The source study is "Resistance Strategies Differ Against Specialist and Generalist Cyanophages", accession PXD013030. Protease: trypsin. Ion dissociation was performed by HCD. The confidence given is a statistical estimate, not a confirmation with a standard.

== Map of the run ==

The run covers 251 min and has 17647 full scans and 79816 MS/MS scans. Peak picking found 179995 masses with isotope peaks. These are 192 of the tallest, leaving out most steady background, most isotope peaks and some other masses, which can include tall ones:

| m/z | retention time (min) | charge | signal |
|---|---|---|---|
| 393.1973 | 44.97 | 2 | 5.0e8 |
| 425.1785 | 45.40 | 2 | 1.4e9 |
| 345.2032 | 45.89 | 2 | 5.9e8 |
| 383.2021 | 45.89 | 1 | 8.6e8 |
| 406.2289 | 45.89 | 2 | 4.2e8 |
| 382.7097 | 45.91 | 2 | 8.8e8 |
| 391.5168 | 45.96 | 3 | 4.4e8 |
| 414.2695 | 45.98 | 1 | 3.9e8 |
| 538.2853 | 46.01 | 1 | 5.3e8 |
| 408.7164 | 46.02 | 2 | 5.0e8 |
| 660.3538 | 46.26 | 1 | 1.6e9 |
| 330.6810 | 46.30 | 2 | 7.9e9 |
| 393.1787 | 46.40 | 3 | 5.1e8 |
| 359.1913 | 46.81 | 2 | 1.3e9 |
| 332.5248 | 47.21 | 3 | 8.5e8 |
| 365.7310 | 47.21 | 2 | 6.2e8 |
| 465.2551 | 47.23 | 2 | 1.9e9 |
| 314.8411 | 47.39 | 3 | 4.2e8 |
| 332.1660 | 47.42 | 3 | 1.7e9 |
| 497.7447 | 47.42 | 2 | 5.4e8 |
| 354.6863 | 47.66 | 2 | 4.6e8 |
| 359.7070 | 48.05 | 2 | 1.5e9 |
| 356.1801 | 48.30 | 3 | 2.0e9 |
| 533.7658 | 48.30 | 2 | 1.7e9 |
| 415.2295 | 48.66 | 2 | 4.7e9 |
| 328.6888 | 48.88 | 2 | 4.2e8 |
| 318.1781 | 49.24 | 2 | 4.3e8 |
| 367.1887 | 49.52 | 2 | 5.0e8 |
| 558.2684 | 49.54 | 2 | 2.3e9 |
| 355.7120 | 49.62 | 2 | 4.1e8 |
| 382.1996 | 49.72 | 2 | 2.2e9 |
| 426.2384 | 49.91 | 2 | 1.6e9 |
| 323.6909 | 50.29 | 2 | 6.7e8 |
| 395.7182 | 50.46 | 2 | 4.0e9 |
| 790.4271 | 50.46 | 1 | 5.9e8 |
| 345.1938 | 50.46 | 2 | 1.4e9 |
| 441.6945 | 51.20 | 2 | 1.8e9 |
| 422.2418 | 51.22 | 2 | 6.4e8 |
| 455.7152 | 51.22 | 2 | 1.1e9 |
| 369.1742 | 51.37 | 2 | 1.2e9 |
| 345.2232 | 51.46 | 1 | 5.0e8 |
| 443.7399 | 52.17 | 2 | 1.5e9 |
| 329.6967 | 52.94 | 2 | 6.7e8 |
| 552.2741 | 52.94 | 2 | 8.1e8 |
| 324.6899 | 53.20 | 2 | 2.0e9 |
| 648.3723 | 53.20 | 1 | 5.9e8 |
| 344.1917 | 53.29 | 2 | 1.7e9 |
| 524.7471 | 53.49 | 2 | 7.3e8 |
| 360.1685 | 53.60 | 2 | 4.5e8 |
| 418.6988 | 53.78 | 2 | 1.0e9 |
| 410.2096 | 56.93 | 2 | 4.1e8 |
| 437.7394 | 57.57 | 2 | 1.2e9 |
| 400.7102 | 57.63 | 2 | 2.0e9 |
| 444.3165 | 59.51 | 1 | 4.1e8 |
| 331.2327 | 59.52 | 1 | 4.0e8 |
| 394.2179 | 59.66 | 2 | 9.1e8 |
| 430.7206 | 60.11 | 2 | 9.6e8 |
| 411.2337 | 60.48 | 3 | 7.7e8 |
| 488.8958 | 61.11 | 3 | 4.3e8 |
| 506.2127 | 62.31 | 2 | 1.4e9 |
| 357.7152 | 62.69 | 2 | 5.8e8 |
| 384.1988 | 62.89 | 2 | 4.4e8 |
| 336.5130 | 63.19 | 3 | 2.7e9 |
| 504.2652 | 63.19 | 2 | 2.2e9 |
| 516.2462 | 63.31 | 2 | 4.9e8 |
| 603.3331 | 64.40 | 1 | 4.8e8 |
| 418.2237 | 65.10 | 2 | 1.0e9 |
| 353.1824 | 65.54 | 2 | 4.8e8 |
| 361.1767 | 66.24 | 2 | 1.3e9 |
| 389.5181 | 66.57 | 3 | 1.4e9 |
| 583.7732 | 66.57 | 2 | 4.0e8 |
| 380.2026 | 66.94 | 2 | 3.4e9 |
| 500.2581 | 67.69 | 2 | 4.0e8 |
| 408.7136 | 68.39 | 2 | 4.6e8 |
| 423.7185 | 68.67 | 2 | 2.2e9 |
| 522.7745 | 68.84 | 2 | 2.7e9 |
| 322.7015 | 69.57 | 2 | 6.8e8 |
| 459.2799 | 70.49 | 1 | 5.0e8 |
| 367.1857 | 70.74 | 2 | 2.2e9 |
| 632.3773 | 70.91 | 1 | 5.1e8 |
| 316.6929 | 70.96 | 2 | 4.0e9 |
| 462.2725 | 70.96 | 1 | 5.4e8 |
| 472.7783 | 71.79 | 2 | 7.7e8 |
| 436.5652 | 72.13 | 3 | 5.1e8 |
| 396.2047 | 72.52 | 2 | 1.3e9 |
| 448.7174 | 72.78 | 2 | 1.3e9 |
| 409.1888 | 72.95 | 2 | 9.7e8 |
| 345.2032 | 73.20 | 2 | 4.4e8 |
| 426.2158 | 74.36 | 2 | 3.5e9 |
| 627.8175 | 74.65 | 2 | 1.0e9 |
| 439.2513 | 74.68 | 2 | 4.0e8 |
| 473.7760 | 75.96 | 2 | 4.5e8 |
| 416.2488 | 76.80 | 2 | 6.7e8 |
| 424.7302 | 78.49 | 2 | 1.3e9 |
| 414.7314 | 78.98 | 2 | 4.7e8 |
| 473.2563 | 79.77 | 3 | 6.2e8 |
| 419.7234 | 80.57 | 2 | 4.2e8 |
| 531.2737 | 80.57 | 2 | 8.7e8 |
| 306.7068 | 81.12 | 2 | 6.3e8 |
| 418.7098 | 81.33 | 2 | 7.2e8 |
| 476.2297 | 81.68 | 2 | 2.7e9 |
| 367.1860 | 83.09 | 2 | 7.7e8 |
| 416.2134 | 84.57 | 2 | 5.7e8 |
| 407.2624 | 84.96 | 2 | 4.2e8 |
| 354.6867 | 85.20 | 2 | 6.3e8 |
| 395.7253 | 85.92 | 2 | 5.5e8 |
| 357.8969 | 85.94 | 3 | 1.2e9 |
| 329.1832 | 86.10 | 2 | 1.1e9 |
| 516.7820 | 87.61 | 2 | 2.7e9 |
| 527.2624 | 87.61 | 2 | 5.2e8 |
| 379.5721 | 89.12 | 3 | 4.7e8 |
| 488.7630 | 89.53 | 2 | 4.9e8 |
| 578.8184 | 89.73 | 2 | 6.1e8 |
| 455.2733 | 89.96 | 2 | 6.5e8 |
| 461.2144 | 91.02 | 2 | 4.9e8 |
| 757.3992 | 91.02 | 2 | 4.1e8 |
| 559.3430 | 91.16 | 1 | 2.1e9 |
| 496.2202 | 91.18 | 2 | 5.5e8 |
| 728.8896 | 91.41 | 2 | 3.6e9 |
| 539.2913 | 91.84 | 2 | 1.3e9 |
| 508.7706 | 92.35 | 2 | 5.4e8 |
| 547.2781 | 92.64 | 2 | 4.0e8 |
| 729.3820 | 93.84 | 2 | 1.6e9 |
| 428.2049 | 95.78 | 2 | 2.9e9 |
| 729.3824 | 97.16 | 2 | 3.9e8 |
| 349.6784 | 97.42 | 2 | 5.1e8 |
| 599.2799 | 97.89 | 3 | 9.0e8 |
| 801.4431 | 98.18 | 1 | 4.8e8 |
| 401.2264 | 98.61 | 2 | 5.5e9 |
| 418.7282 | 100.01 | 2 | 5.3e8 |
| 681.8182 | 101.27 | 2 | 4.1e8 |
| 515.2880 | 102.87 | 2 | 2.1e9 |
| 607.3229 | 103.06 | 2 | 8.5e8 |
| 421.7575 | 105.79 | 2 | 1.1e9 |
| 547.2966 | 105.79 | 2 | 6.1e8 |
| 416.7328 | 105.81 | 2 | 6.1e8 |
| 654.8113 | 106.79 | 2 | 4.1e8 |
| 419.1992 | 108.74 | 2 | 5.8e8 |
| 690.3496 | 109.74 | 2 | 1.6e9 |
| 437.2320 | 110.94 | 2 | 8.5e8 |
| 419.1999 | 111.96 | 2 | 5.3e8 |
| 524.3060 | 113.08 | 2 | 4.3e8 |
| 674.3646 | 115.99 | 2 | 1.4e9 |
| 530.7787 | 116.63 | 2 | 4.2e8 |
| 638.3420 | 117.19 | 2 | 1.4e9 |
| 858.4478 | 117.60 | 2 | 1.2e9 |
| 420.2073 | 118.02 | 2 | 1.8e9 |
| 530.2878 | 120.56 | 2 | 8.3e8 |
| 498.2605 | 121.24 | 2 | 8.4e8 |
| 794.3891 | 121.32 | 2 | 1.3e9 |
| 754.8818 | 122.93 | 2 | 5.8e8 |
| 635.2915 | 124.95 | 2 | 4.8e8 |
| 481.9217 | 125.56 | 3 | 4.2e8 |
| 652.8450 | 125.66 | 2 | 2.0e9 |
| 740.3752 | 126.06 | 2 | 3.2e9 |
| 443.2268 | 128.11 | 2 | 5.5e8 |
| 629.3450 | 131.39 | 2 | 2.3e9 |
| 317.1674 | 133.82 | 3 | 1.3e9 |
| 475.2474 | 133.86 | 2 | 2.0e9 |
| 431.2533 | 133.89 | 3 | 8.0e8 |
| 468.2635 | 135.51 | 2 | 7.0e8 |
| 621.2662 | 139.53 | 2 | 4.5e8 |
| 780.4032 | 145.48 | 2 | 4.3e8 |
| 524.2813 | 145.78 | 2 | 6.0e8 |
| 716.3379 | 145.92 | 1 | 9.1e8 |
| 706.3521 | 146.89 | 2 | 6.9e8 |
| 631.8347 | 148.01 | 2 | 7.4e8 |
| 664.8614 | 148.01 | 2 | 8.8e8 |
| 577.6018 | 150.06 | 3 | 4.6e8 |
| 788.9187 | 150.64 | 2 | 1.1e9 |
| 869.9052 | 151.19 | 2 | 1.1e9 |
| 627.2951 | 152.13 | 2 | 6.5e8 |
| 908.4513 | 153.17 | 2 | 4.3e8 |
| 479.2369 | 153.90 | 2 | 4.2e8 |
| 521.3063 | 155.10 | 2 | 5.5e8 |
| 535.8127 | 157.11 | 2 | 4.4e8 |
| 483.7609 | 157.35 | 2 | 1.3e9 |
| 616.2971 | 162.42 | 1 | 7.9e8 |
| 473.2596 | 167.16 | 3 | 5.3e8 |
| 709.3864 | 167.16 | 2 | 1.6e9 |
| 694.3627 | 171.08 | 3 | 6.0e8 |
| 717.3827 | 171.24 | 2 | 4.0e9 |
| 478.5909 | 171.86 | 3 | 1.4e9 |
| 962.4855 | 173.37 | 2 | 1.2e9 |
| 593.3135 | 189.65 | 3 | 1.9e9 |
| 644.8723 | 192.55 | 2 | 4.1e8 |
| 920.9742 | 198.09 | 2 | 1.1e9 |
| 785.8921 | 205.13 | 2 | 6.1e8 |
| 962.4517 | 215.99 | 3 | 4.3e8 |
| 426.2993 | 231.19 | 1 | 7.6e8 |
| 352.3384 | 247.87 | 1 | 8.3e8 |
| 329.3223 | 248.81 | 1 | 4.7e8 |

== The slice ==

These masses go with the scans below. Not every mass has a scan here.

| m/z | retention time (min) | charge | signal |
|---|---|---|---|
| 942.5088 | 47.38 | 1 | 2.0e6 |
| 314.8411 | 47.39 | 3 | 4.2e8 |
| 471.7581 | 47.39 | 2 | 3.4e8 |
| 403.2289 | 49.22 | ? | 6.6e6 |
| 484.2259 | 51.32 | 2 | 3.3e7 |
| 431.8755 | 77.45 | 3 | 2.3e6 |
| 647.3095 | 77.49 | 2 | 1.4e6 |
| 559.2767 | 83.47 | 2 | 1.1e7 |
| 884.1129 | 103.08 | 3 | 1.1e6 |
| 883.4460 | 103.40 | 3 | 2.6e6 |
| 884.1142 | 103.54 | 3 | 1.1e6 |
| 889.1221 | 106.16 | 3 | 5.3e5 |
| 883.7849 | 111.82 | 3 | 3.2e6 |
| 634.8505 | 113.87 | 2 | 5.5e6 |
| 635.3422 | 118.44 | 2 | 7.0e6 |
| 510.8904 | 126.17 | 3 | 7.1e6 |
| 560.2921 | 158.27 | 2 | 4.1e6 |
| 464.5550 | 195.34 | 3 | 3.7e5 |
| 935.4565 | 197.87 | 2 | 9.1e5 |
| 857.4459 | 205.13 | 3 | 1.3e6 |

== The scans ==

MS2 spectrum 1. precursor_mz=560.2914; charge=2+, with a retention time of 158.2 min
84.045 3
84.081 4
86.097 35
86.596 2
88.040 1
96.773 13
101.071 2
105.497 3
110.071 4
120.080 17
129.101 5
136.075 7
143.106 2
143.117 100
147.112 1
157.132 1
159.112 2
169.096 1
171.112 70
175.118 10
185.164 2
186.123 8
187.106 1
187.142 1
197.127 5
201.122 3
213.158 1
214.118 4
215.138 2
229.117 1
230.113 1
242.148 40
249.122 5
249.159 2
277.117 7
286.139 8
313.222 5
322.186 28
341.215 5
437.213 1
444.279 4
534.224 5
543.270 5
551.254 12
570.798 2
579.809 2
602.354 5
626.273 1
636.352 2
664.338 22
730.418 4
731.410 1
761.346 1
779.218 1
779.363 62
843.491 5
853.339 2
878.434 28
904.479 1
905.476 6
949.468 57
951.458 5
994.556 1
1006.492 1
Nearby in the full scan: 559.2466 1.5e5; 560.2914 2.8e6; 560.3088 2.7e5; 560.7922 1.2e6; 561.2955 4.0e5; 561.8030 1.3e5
Peak assignments: imm(L/I) = 86.097; imm(D) = 88.040; imm(F) = 120.080; a2 = 143.117; b2 = 171.112; y1 = 175.118; int. DL-CO = 201.122; int. DL = 229.117; b3 = 242.148; int. AVD = 286.139; a4 = 313.222; y2 = 322.186; b4 = 341.215; y3 = 437.213; y4-NH3 = 534.224; y4 = 551.254; y5 = 664.338; y6-H2O = 761.346; y6 = 779.363; y7 = 878.434; y8 = 949.468
Sequence: AVAVDLNDFR
Estimated confidence: 99%
Close rivals: -

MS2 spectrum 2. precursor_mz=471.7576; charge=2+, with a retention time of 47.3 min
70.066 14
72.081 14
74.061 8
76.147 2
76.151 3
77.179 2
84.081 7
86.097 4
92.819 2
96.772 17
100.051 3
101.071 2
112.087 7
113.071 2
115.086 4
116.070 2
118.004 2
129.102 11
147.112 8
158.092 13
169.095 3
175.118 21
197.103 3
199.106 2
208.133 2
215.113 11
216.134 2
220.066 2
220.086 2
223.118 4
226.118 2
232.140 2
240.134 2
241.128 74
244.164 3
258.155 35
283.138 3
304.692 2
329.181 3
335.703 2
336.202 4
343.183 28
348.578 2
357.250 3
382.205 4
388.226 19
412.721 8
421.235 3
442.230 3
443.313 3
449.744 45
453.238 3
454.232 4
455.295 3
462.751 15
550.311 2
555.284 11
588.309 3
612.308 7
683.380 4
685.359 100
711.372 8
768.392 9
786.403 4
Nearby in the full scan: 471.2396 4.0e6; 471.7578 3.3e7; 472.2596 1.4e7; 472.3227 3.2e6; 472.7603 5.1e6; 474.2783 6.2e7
Peak assignments: imm(P) = 70.066; imm(V) = 72.081; a1 = 74.061; imm(R-NH3) = 112.087; y1-NH3 = 158.092; int. PA = 169.095; y1 = 175.118; y2-NH3 = 215.113; y2 = 232.140; b2-NH3 = 241.128; b2 = 258.155; y7^2+ = 343.183; y4 = 388.226; y8-NH3^2+ = 412.721; y8^2+ = 421.235; prec-H2O^2+ = 462.751; b5 = 555.284; y6 = 588.309; b6 = 612.308; a7 = 683.380; y7 = 685.359; b7 = 711.372; b8 = 768.392
Sequence: TRPAEGVGR
Estimated confidence: 99%
Close rivals: -

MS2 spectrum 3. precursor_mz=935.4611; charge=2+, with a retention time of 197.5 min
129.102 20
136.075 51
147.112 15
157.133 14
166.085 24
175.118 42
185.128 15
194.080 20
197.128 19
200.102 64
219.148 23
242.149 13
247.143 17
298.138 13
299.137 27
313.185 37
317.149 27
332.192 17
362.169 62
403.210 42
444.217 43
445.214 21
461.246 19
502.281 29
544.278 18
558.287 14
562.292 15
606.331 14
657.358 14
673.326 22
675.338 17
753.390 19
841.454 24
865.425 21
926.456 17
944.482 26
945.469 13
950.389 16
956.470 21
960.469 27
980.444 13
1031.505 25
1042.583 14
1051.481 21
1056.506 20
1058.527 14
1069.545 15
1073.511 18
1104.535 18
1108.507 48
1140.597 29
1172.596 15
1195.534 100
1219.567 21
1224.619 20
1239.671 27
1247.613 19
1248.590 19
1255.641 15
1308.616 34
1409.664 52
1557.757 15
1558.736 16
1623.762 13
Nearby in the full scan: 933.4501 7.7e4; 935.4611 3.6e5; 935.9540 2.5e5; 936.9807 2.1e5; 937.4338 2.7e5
Peak assignments: y1 = 175.118; a2 = 219.148; b2 = 247.143; b3 = 362.169; y3 = 403.210; y4 = 502.281; b5-H2O = 544.278; b5 = 562.292; b6-H2O = 657.358; y7 = 865.425; prec-H2O^2+ = 926.456; y8 = 980.444; y9 = 1051.481; y10 = 1108.507; y11 = 1195.534; y12 = 1308.616; y13 = 1409.664; y15 = 1623.762
Sequence: FVDVTISGADFTDVPMR
Estimated confidence: 90%
Close rivals: -

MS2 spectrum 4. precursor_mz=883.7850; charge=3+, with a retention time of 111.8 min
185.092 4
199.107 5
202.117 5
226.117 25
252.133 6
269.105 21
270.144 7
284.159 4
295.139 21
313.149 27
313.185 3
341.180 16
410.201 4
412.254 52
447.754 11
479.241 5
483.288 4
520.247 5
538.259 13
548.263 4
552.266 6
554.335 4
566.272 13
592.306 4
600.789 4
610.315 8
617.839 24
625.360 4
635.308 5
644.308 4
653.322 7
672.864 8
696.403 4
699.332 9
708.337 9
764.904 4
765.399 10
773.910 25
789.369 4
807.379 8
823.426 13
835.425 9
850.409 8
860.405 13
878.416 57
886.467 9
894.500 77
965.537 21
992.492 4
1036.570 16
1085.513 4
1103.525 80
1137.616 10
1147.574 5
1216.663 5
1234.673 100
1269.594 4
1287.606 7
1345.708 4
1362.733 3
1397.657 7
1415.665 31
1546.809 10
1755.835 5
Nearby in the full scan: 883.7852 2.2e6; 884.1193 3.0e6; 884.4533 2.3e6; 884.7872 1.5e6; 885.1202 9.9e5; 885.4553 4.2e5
Peak assignments: int. SP = 185.092; int. PT = 199.107; int. PQ = 226.117; int. PTA-H2O = 252.133; b2 = 269.105; int. PTA = 270.144; int. QPS-H2O = 295.139; int. QPS = 313.149; y7^2+ = 313.185; int. PTAA = 341.180; int. PQPS = 410.201; y4 = 412.254; y10^2+ = 447.754; b4 = 479.241; y5 = 483.288; int. PQPSQ = 538.259; b5-H2O = 548.263; b11^2+ = 552.266; b5 = 566.272; b12^2+ = 600.789; y14^2+ = 617.839; y7 = 625.360; b13-H2O^2+ = 635.308; b13^2+ = 644.308; y15-H2O^2+ = 672.864; y8 = 696.403; b14-H2O^2+ = 699.332; b14^2+ = 708.337; y17-H2O^2+ = 764.904; y17-NH3^2+ = 765.399; y17^2+ = 773.910; b8-H2O = 789.369; b8 = 807.379; b9-H2O = 860.405; b9 = 878.416; y19^2+ = 886.467; y10 = 894.500; y11 = 965.537; y12 = 1036.570; b11-H2O = 1085.513; b11 = 1103.525; y13 = 1137.616; y14-H2O = 1216.663; y14 = 1234.673; b13-H2O = 1269.594; b13 = 1287.606; y15-NH3 = 1345.708; y15 = 1362.733; b14-H2O = 1397.657; b14 = 1415.665; y17 = 1546.809; b18 = 1755.835
Sequence: MHPISPGSAPQPSQPTAAPTAAAAPPAK
Estimated confidence: 99%
Close rivals: -

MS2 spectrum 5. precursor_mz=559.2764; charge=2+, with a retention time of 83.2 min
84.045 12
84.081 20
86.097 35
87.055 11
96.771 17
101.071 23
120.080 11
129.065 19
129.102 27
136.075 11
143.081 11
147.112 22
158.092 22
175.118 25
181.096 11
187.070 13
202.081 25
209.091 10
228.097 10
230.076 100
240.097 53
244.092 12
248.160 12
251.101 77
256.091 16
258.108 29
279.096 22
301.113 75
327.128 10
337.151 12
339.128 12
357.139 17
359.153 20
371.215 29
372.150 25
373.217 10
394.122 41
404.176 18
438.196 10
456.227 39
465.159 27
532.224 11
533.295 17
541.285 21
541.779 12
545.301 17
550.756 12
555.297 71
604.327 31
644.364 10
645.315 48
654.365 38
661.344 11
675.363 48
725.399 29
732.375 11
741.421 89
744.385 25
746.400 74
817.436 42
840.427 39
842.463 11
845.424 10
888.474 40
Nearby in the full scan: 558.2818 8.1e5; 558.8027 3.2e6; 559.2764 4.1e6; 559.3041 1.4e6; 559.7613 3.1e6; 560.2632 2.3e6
Peak assignments: imm(K-NH3) = 84.081; imm(L/I) = 86.097; a1 = 87.055; y1-H2O = 129.102; y1 = 147.112; a2 = 202.081; b2 = 230.076; int. AGD = 244.092; y2 = 248.160; int. DAA = 258.108; b3 = 301.113; b4 = 372.150; y5 = 533.295; prec-NH3^2+ = 550.756; y6 = 604.327; y7 = 675.363; y8 = 746.400; y9 = 817.436; y10 = 888.474
Sequence: (+57.02)-GDAAAAAGDLTK
Estimated confidence: 65%
Close rivals: GD(+57.02)AAAAAGDLTK [5%]
Positional isomers that this scan does not fully resolve.

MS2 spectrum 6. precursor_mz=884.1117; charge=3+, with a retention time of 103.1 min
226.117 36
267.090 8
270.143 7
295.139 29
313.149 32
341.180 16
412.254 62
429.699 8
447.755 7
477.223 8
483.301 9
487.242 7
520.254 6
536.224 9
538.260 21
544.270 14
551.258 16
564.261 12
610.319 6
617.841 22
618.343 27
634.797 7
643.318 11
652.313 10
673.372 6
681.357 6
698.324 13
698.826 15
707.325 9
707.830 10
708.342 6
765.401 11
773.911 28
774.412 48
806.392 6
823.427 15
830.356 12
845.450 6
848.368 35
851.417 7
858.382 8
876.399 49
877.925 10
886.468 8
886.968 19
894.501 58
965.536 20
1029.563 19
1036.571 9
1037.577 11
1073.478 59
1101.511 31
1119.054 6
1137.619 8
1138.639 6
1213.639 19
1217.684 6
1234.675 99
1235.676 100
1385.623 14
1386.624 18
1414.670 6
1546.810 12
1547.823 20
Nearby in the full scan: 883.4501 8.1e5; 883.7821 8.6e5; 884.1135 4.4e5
Peak assignments: int. PTA = 270.143; int. QPS-H2O = 295.139; int. QPS = 313.149; int. PTAA = 341.180; y4 = 412.254; y10^2+ = 447.755; int. PQPSQ = 538.260; y14^2+ = 617.841; y14^2+ M+1 = 618.343; b14^2+ = 708.342; y17-NH3^2+ = 765.401; y17^2+ = 773.911; y17^2+ M+1 = 774.412; y19^2+ = 886.468; y19^2+ M+1 = 886.968; y10 = 894.501; y11 = 965.536; y12 = 1036.571; y12 M+1 = 1037.577; y13 = 1137.619; y14 = 1234.675; y14 M+1 = 1235.676; y17 = 1546.810; y17 M+1 = 1547.823
Sequence: MHPISPGSAPQPSQPTAAPTAAAAPPAK picked at isotope +1
Estimated confidence: 55%
Close rivals: MHPISPGSAPQ(+0.98)PSQPTAAPTAAAAPPAK [25%]; MHPISPGSAPQPSQ(+0.98)PTAAPTAAAAPPAK [5%]

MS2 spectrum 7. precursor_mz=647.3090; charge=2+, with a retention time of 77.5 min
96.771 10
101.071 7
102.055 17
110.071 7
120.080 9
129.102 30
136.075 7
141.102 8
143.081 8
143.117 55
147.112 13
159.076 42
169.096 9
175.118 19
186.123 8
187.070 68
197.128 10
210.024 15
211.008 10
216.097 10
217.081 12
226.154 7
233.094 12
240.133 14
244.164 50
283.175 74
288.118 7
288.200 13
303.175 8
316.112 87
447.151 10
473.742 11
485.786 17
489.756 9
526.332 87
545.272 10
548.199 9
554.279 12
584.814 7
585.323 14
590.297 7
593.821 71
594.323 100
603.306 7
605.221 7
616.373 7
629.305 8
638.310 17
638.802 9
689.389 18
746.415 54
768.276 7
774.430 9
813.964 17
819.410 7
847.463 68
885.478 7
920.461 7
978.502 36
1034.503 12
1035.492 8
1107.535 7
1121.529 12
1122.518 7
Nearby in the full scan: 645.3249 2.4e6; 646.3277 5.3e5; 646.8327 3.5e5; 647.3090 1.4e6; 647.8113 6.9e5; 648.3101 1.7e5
Peak assignments: imm(E) = 102.055; y1-H2O = 129.102; imm(Y) = 136.075; y1 = 147.112; a2 = 159.076; int. GK = 186.123; b2 = 187.070; y2-H2O = 226.154; int. MT = 233.094; y2 = 244.164; int. PGK = 283.175; a3 = 288.118; b3 = 316.112; b4 = 447.151; y9^2+ = 489.756; y5 = 526.332; y10-H2O^2+ = 545.272; b5 = 548.199; y10^2+ = 554.279; b6 = 605.221; y6 = 689.389; y7 = 746.415; b7 = 768.276; y8 = 847.463; y9 = 978.502; y10 = 1107.535
Sequence: DAEMTGYPGKPK
Estimated confidence: 99%
Close rivals: -

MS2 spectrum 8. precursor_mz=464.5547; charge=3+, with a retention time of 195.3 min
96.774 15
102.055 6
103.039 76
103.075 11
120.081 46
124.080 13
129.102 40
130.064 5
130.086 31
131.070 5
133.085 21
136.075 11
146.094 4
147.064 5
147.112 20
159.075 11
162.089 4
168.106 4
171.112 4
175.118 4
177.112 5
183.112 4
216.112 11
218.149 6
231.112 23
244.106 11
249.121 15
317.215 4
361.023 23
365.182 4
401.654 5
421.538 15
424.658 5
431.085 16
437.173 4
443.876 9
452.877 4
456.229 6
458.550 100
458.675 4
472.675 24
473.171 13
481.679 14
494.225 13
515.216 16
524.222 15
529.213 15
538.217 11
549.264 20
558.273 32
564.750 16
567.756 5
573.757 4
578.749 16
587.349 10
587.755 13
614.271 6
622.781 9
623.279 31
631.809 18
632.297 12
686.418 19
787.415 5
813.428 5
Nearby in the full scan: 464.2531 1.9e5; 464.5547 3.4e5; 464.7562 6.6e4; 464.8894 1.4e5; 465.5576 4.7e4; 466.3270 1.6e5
Peak assignments: a1 = 102.055; imm(F) = 120.081; y1-H2O = 129.102; y1-NH3 = 130.086; y1 = 147.112; y2 = 218.149; a2 = 249.121; y3 = 317.215; y11^3+ = 421.538; y8^2+ = 456.229; prec-H2O^3+ = 458.550; y10-H2O^2+ = 549.264; y10^2+ = 558.273; y11^2+ = 631.809
Sequence: EFGFTVENLVAK + a calcium ion in place of two protons (+37.947 Da) (site open)
Estimated confidence: 90%
Close rivals: -

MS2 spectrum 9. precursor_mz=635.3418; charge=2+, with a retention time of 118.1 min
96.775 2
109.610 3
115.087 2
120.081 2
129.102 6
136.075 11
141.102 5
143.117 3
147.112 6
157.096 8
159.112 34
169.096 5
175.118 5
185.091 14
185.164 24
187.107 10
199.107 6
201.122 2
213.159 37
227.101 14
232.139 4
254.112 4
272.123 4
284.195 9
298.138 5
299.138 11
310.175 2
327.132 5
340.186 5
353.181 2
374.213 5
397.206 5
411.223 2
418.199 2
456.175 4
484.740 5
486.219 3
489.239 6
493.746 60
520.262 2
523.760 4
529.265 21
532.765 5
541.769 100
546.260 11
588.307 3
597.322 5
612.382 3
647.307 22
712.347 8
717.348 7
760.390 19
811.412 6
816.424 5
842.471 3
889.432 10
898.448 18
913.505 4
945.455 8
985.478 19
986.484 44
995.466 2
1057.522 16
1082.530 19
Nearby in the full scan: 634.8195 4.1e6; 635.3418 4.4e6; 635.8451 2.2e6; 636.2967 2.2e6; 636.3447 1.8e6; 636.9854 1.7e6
Peak assignments: y1 = 175.118; b6 = 529.265; y5 = 612.382; y7 = 842.471; y8 = 913.505
Sequence: AN(+0.98)AVATEPILNR
Estimated confidence: 30%
Close rivals: -

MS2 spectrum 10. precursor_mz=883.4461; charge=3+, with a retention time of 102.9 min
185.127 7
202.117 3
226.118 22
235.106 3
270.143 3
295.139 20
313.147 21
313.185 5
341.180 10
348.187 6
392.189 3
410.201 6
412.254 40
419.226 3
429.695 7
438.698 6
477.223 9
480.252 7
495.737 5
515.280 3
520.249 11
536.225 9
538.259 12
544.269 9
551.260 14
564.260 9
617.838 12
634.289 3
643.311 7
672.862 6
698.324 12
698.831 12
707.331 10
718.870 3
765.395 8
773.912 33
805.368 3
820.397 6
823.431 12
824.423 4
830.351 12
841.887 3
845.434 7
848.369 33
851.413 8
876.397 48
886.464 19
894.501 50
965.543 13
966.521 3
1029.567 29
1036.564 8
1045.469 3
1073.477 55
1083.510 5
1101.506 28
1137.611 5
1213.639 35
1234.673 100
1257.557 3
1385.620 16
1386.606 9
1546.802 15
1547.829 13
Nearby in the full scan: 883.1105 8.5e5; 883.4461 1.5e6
Peak assignments: int. QP = 226.118; int. PTA = 270.143; int. PSQ-H2O = 295.139; int. PSQ = 313.147; y7^2+ = 313.185; int. PTAA = 341.180; int. PSQP = 410.201; y4 = 412.254; b9-H2O^2+ = 438.698; b4-H2O = 477.223; b5-H2O = 564.260; y14^2+ = 617.838; y15-H2O^2+ = 672.862; y17-NH3^2+ = 765.395; y17^2+ = 773.912; b8-H2O = 805.368; b9-H2O = 876.397; y10 = 894.501; y11 = 965.543; y12 = 1036.564; b23^2+ = 1083.510; y13 = 1137.611; y14 = 1234.673; y17 = 1546.802
Sequence: M(+15.99)HPISPGSAPQ(-17.03)PSQPTAAPTAAAAPPAK
Estimated confidence: 25%
Close rivals: M(+15.99)HPISPGSAPQPSQ(-17.03)PTAAPTAAAAPPAK [10%]
Positional isomers that this scan does not fully resolve.

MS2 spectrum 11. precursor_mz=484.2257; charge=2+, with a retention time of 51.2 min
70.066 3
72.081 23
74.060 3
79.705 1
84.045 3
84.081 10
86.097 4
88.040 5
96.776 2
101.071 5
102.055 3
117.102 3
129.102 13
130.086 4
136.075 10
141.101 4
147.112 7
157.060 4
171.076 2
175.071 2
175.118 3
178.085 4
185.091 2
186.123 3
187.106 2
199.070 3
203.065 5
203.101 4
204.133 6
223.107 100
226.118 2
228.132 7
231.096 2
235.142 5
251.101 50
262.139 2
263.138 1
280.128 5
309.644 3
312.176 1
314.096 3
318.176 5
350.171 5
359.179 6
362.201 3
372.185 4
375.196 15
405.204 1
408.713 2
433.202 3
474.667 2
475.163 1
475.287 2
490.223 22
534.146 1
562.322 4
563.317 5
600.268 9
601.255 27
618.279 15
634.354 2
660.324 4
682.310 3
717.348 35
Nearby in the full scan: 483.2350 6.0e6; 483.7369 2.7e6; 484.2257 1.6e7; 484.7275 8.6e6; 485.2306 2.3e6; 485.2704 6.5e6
Peak assignments: imm(V) = 72.081; imm(Q-NH3) = 84.045; imm(D) = 88.040; imm(Q) = 101.071; imm(Y) = 136.075; y1-H2O = 186.123; y1-NH3 = 187.106; y1 = 204.133; a2 = 223.107; int. VQ = 228.132; int. YV-CO = 235.142; b2 = 251.101; int. YV = 263.138; y5^2+ = 309.644; y2 = 318.176; b3 = 350.171; y6^2+ = 359.179; y3 = 375.196; y4 = 490.223; y5-H2O = 600.268; y5-NH3 = 601.255; y5 = 618.279; y6 = 717.348
Sequence: SYVQDGNK(+57.02)
Estimated confidence: 60%
Close rivals: SYVQD(+57.02)GNK [5%]
Positional isomers that this scan does not fully resolve.

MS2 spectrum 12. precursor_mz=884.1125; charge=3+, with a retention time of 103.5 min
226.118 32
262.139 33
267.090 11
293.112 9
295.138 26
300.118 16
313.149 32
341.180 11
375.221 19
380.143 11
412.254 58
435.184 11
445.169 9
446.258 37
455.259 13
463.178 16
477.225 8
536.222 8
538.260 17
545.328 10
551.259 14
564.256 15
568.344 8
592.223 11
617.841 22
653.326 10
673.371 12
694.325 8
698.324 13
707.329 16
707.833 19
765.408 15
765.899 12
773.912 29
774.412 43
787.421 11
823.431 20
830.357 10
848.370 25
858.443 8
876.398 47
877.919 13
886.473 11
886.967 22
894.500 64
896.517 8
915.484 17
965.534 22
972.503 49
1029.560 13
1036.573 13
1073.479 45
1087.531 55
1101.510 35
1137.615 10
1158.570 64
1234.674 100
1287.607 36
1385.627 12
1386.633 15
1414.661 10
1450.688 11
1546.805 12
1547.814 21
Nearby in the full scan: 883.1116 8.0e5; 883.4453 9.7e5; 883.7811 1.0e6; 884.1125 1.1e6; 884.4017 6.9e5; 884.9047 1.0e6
Peak assignments: int. QPS-H2O = 295.138; int. QPS = 313.149; int. PTAA = 341.180; y4 = 412.254; int. PGSAPQ = 538.260; y14^2+ = 617.841; y17-H2O^2+ = 765.408; y17-NH3^2+ = 765.899; y17^2+ = 774.412; y19^2+ = 886.967; y10 = 894.500; y11 = 965.534; y12 = 1036.573; y13 = 1137.615; y14 = 1234.674; b13 = 1287.607; y17 = 1547.814
Sequence: MHPISPGSAPQPSQ(+0.98)PTAAPTAAAAPPAK
Estimated confidence: 45%
Close rivals: MHPISPGSAPQ(+0.98)PSQPTAAPTAAAAPPAK [20%]; MHPISPGSAPQPSQPTAAPTAAAAPPAK picked at isotope +1 [20%]

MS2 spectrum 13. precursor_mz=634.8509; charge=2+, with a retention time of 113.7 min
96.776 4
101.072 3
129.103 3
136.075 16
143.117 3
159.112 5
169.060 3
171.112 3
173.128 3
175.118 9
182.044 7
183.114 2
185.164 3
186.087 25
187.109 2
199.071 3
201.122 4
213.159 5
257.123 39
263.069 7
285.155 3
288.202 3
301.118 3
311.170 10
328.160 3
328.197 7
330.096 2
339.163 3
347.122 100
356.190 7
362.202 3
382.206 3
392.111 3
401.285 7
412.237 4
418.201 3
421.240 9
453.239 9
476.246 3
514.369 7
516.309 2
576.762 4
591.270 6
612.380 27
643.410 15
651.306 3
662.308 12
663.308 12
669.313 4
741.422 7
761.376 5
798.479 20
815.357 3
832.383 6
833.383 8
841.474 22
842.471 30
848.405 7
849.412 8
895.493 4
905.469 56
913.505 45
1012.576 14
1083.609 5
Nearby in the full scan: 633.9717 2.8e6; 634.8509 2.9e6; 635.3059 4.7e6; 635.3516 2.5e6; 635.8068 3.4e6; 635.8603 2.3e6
Peak assignments: b2-NH3 = 169.060; y1 = 175.118; b2 = 186.087; b3 = 257.123; int. NAV = 285.155; a4 = 328.197; b4-NH3 = 339.163; b4 = 356.190; y5 = 612.380; y6 = 741.422; y7 = 842.471; y8-H2O = 895.493; y8 = 913.505; y9 = 1012.576; y10 = 1083.609
Sequence: ANAVATEPILNR
Estimated confidence: 98%
Close rivals: -

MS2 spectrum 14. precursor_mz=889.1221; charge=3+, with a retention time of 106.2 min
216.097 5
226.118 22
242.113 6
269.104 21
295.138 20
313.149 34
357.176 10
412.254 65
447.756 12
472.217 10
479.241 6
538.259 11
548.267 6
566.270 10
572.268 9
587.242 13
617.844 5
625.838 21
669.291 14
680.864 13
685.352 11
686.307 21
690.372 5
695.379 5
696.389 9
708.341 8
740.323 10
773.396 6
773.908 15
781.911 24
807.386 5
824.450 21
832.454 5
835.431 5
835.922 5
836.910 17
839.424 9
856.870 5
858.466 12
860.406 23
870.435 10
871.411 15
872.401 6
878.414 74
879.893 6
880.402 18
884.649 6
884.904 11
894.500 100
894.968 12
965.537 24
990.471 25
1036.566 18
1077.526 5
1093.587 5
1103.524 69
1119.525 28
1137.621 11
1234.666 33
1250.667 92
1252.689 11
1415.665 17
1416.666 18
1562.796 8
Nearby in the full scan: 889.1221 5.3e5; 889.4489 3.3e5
Peak assignments: int. SQ = 216.097; int. PQ = 226.118; int. QP(+15.99) = 242.113; b2 = 269.104; int. QPS-H2O = 295.138; int. QPS = 313.149; int. P(+15.99)TAA = 357.176; y4 = 412.254; y10^2+ = 447.756; b4 = 479.241; int. PQPSQ = 538.259; b5-H2O = 548.267; b5 = 566.270; y14^2+ = 625.838; y15-H2O^2+ = 680.864; b14^2+ = 708.341; y17-NH3^2+ = 773.396; y17^2+ = 781.911; b8 = 807.386; b9-H2O = 860.406; b9 = 878.414; y10 = 894.500; y11 = 965.537; y12 = 1036.566; b11 = 1103.524; y13 = 1137.621; y14 = 1250.667; b14 = 1415.665; b14 M+1 = 1416.666; y17 = 1562.796
Sequence: MHPISPGSAPQPSQP(+15.99)TAAPTAAAAPPAK
Estimated confidence: 40%
Close rivals: -

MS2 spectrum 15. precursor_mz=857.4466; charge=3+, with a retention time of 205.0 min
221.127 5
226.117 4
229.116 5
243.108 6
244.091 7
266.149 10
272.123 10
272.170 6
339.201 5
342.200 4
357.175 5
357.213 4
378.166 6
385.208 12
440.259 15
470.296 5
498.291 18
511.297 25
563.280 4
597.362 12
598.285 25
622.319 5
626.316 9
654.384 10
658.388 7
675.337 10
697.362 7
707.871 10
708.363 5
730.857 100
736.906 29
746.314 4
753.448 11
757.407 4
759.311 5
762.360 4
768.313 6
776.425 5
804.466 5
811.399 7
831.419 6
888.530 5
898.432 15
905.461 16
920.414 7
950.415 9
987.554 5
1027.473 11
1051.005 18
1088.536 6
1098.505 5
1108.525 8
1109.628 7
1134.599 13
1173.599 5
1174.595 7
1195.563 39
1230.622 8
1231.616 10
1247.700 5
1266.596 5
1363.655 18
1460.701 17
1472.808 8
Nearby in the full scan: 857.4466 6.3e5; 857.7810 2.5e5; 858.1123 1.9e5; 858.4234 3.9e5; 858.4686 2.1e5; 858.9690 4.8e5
Peak assignments: int. QP = 226.117; int. DL = 229.116; int. DQ = 244.091; int. PPA = 266.149; b3 = 272.123; y2 = 272.170; int. DLL = 342.200; int. LDQ = 357.175; a4 = 357.213; b4 = 385.208; y4 = 440.259; a5 = 470.296; b5 = 498.291; y5 = 511.297; int. PPAPAE = 563.280; b6 = 597.362; y12^2+ = 598.285; y6 = 626.316; b7 = 654.384; y7 = 697.362; y15^2+ = 730.857; b8 = 753.448; y8 = 811.399; y9 = 898.432; y10 = 1027.473; y11 = 1098.505; b11 = 1109.628; y12 = 1195.563; y13 = 1266.596; y14 = 1363.655; y15 = 1460.701
Sequence: GVDLLVGVLDQPPAPAESNADAPAPR picked at isotope +1
Estimated confidence: 90%
Close rivals: -

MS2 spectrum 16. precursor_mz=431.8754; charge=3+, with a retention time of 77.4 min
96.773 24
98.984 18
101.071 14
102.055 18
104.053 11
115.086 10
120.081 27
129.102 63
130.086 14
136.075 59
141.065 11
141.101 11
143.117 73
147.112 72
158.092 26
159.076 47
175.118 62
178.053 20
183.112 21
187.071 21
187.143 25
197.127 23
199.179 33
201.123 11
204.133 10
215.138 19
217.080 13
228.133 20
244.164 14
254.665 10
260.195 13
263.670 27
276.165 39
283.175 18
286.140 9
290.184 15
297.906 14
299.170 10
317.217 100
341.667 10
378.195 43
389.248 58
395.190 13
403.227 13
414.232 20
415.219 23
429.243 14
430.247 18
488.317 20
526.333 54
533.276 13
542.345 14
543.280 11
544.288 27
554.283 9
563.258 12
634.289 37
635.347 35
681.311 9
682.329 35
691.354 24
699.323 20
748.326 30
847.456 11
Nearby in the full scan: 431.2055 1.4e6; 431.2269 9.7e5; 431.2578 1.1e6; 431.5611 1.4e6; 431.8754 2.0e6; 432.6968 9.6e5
The same neutral mass as scan 7, in a different charge state and at about the same time. The peaks in common include that scan's b2, y1, y2, y5, y8 and y10^2+.
Peak assignments: imm(E) = 102.055; imm(M) = 104.053; y1-H2O = 129.102; y1-NH3 = 130.086; imm(Y) = 136.075; y1 = 147.112; a2 = 159.076; b2 = 187.071; y2 = 244.164; y5^2+ = 263.670; int. PGK = 283.175; y5 = 526.333; y10^2+ = 554.283; y8 = 847.456
Sequence: DAEMTGYPGKPK
Estimated confidence: 90%
Close rivals: -

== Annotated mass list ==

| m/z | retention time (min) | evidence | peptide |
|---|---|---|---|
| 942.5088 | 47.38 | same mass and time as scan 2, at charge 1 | TRPAEGVGR |
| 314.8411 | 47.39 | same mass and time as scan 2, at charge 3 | TRPAEGVGR |
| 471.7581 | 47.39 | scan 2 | TRPAEGVGR |
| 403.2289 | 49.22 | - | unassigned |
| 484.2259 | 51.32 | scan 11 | SYVQDGNK(+57.02) (uncertain) |
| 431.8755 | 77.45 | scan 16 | DAEMTGYPGKPK |
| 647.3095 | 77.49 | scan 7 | DAEMTGYPGKPK |
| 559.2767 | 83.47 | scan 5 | (+57.02)-GDAAAAAGDLTK (uncertain) |
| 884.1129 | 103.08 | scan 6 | MHPISPGSAPQPSQPTAAPTAAAAPPAK picked at isotope +1 (modification uncertain) |
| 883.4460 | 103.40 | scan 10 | M(+15.99)HPISPGSAPQ(-17.03)PSQPTAAPTAAAAPPAK (only a guess) |
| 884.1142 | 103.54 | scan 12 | MHPISPGSAPQPSQ(+0.98)PTAAPTAAAAPPAK (modification uncertain) |
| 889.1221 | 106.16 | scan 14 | MHPISPGSAPQPSQP(+15.99)TAAPTAAAAPPAK (only a guess) |
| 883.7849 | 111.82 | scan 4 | MHPISPGSAPQPSQPTAAPTAAAAPPAK |
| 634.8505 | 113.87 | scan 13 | ANAVATEPILNR |
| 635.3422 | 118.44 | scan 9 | AN(+0.98)AVATEPILNR (only a guess) |
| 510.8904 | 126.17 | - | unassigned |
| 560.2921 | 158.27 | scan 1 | AVAVDLNDFR |
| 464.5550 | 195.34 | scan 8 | EFGFTVENLVAK and a calcium ion in place of two protons (+37.947 Da), position not fixed by the fragments |
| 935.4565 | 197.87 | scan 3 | FVDVTISGADFTDVPMR |
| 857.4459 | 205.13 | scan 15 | GVDLLVGVLDQPPAPAESNADAPAPR picked at isotope +1 |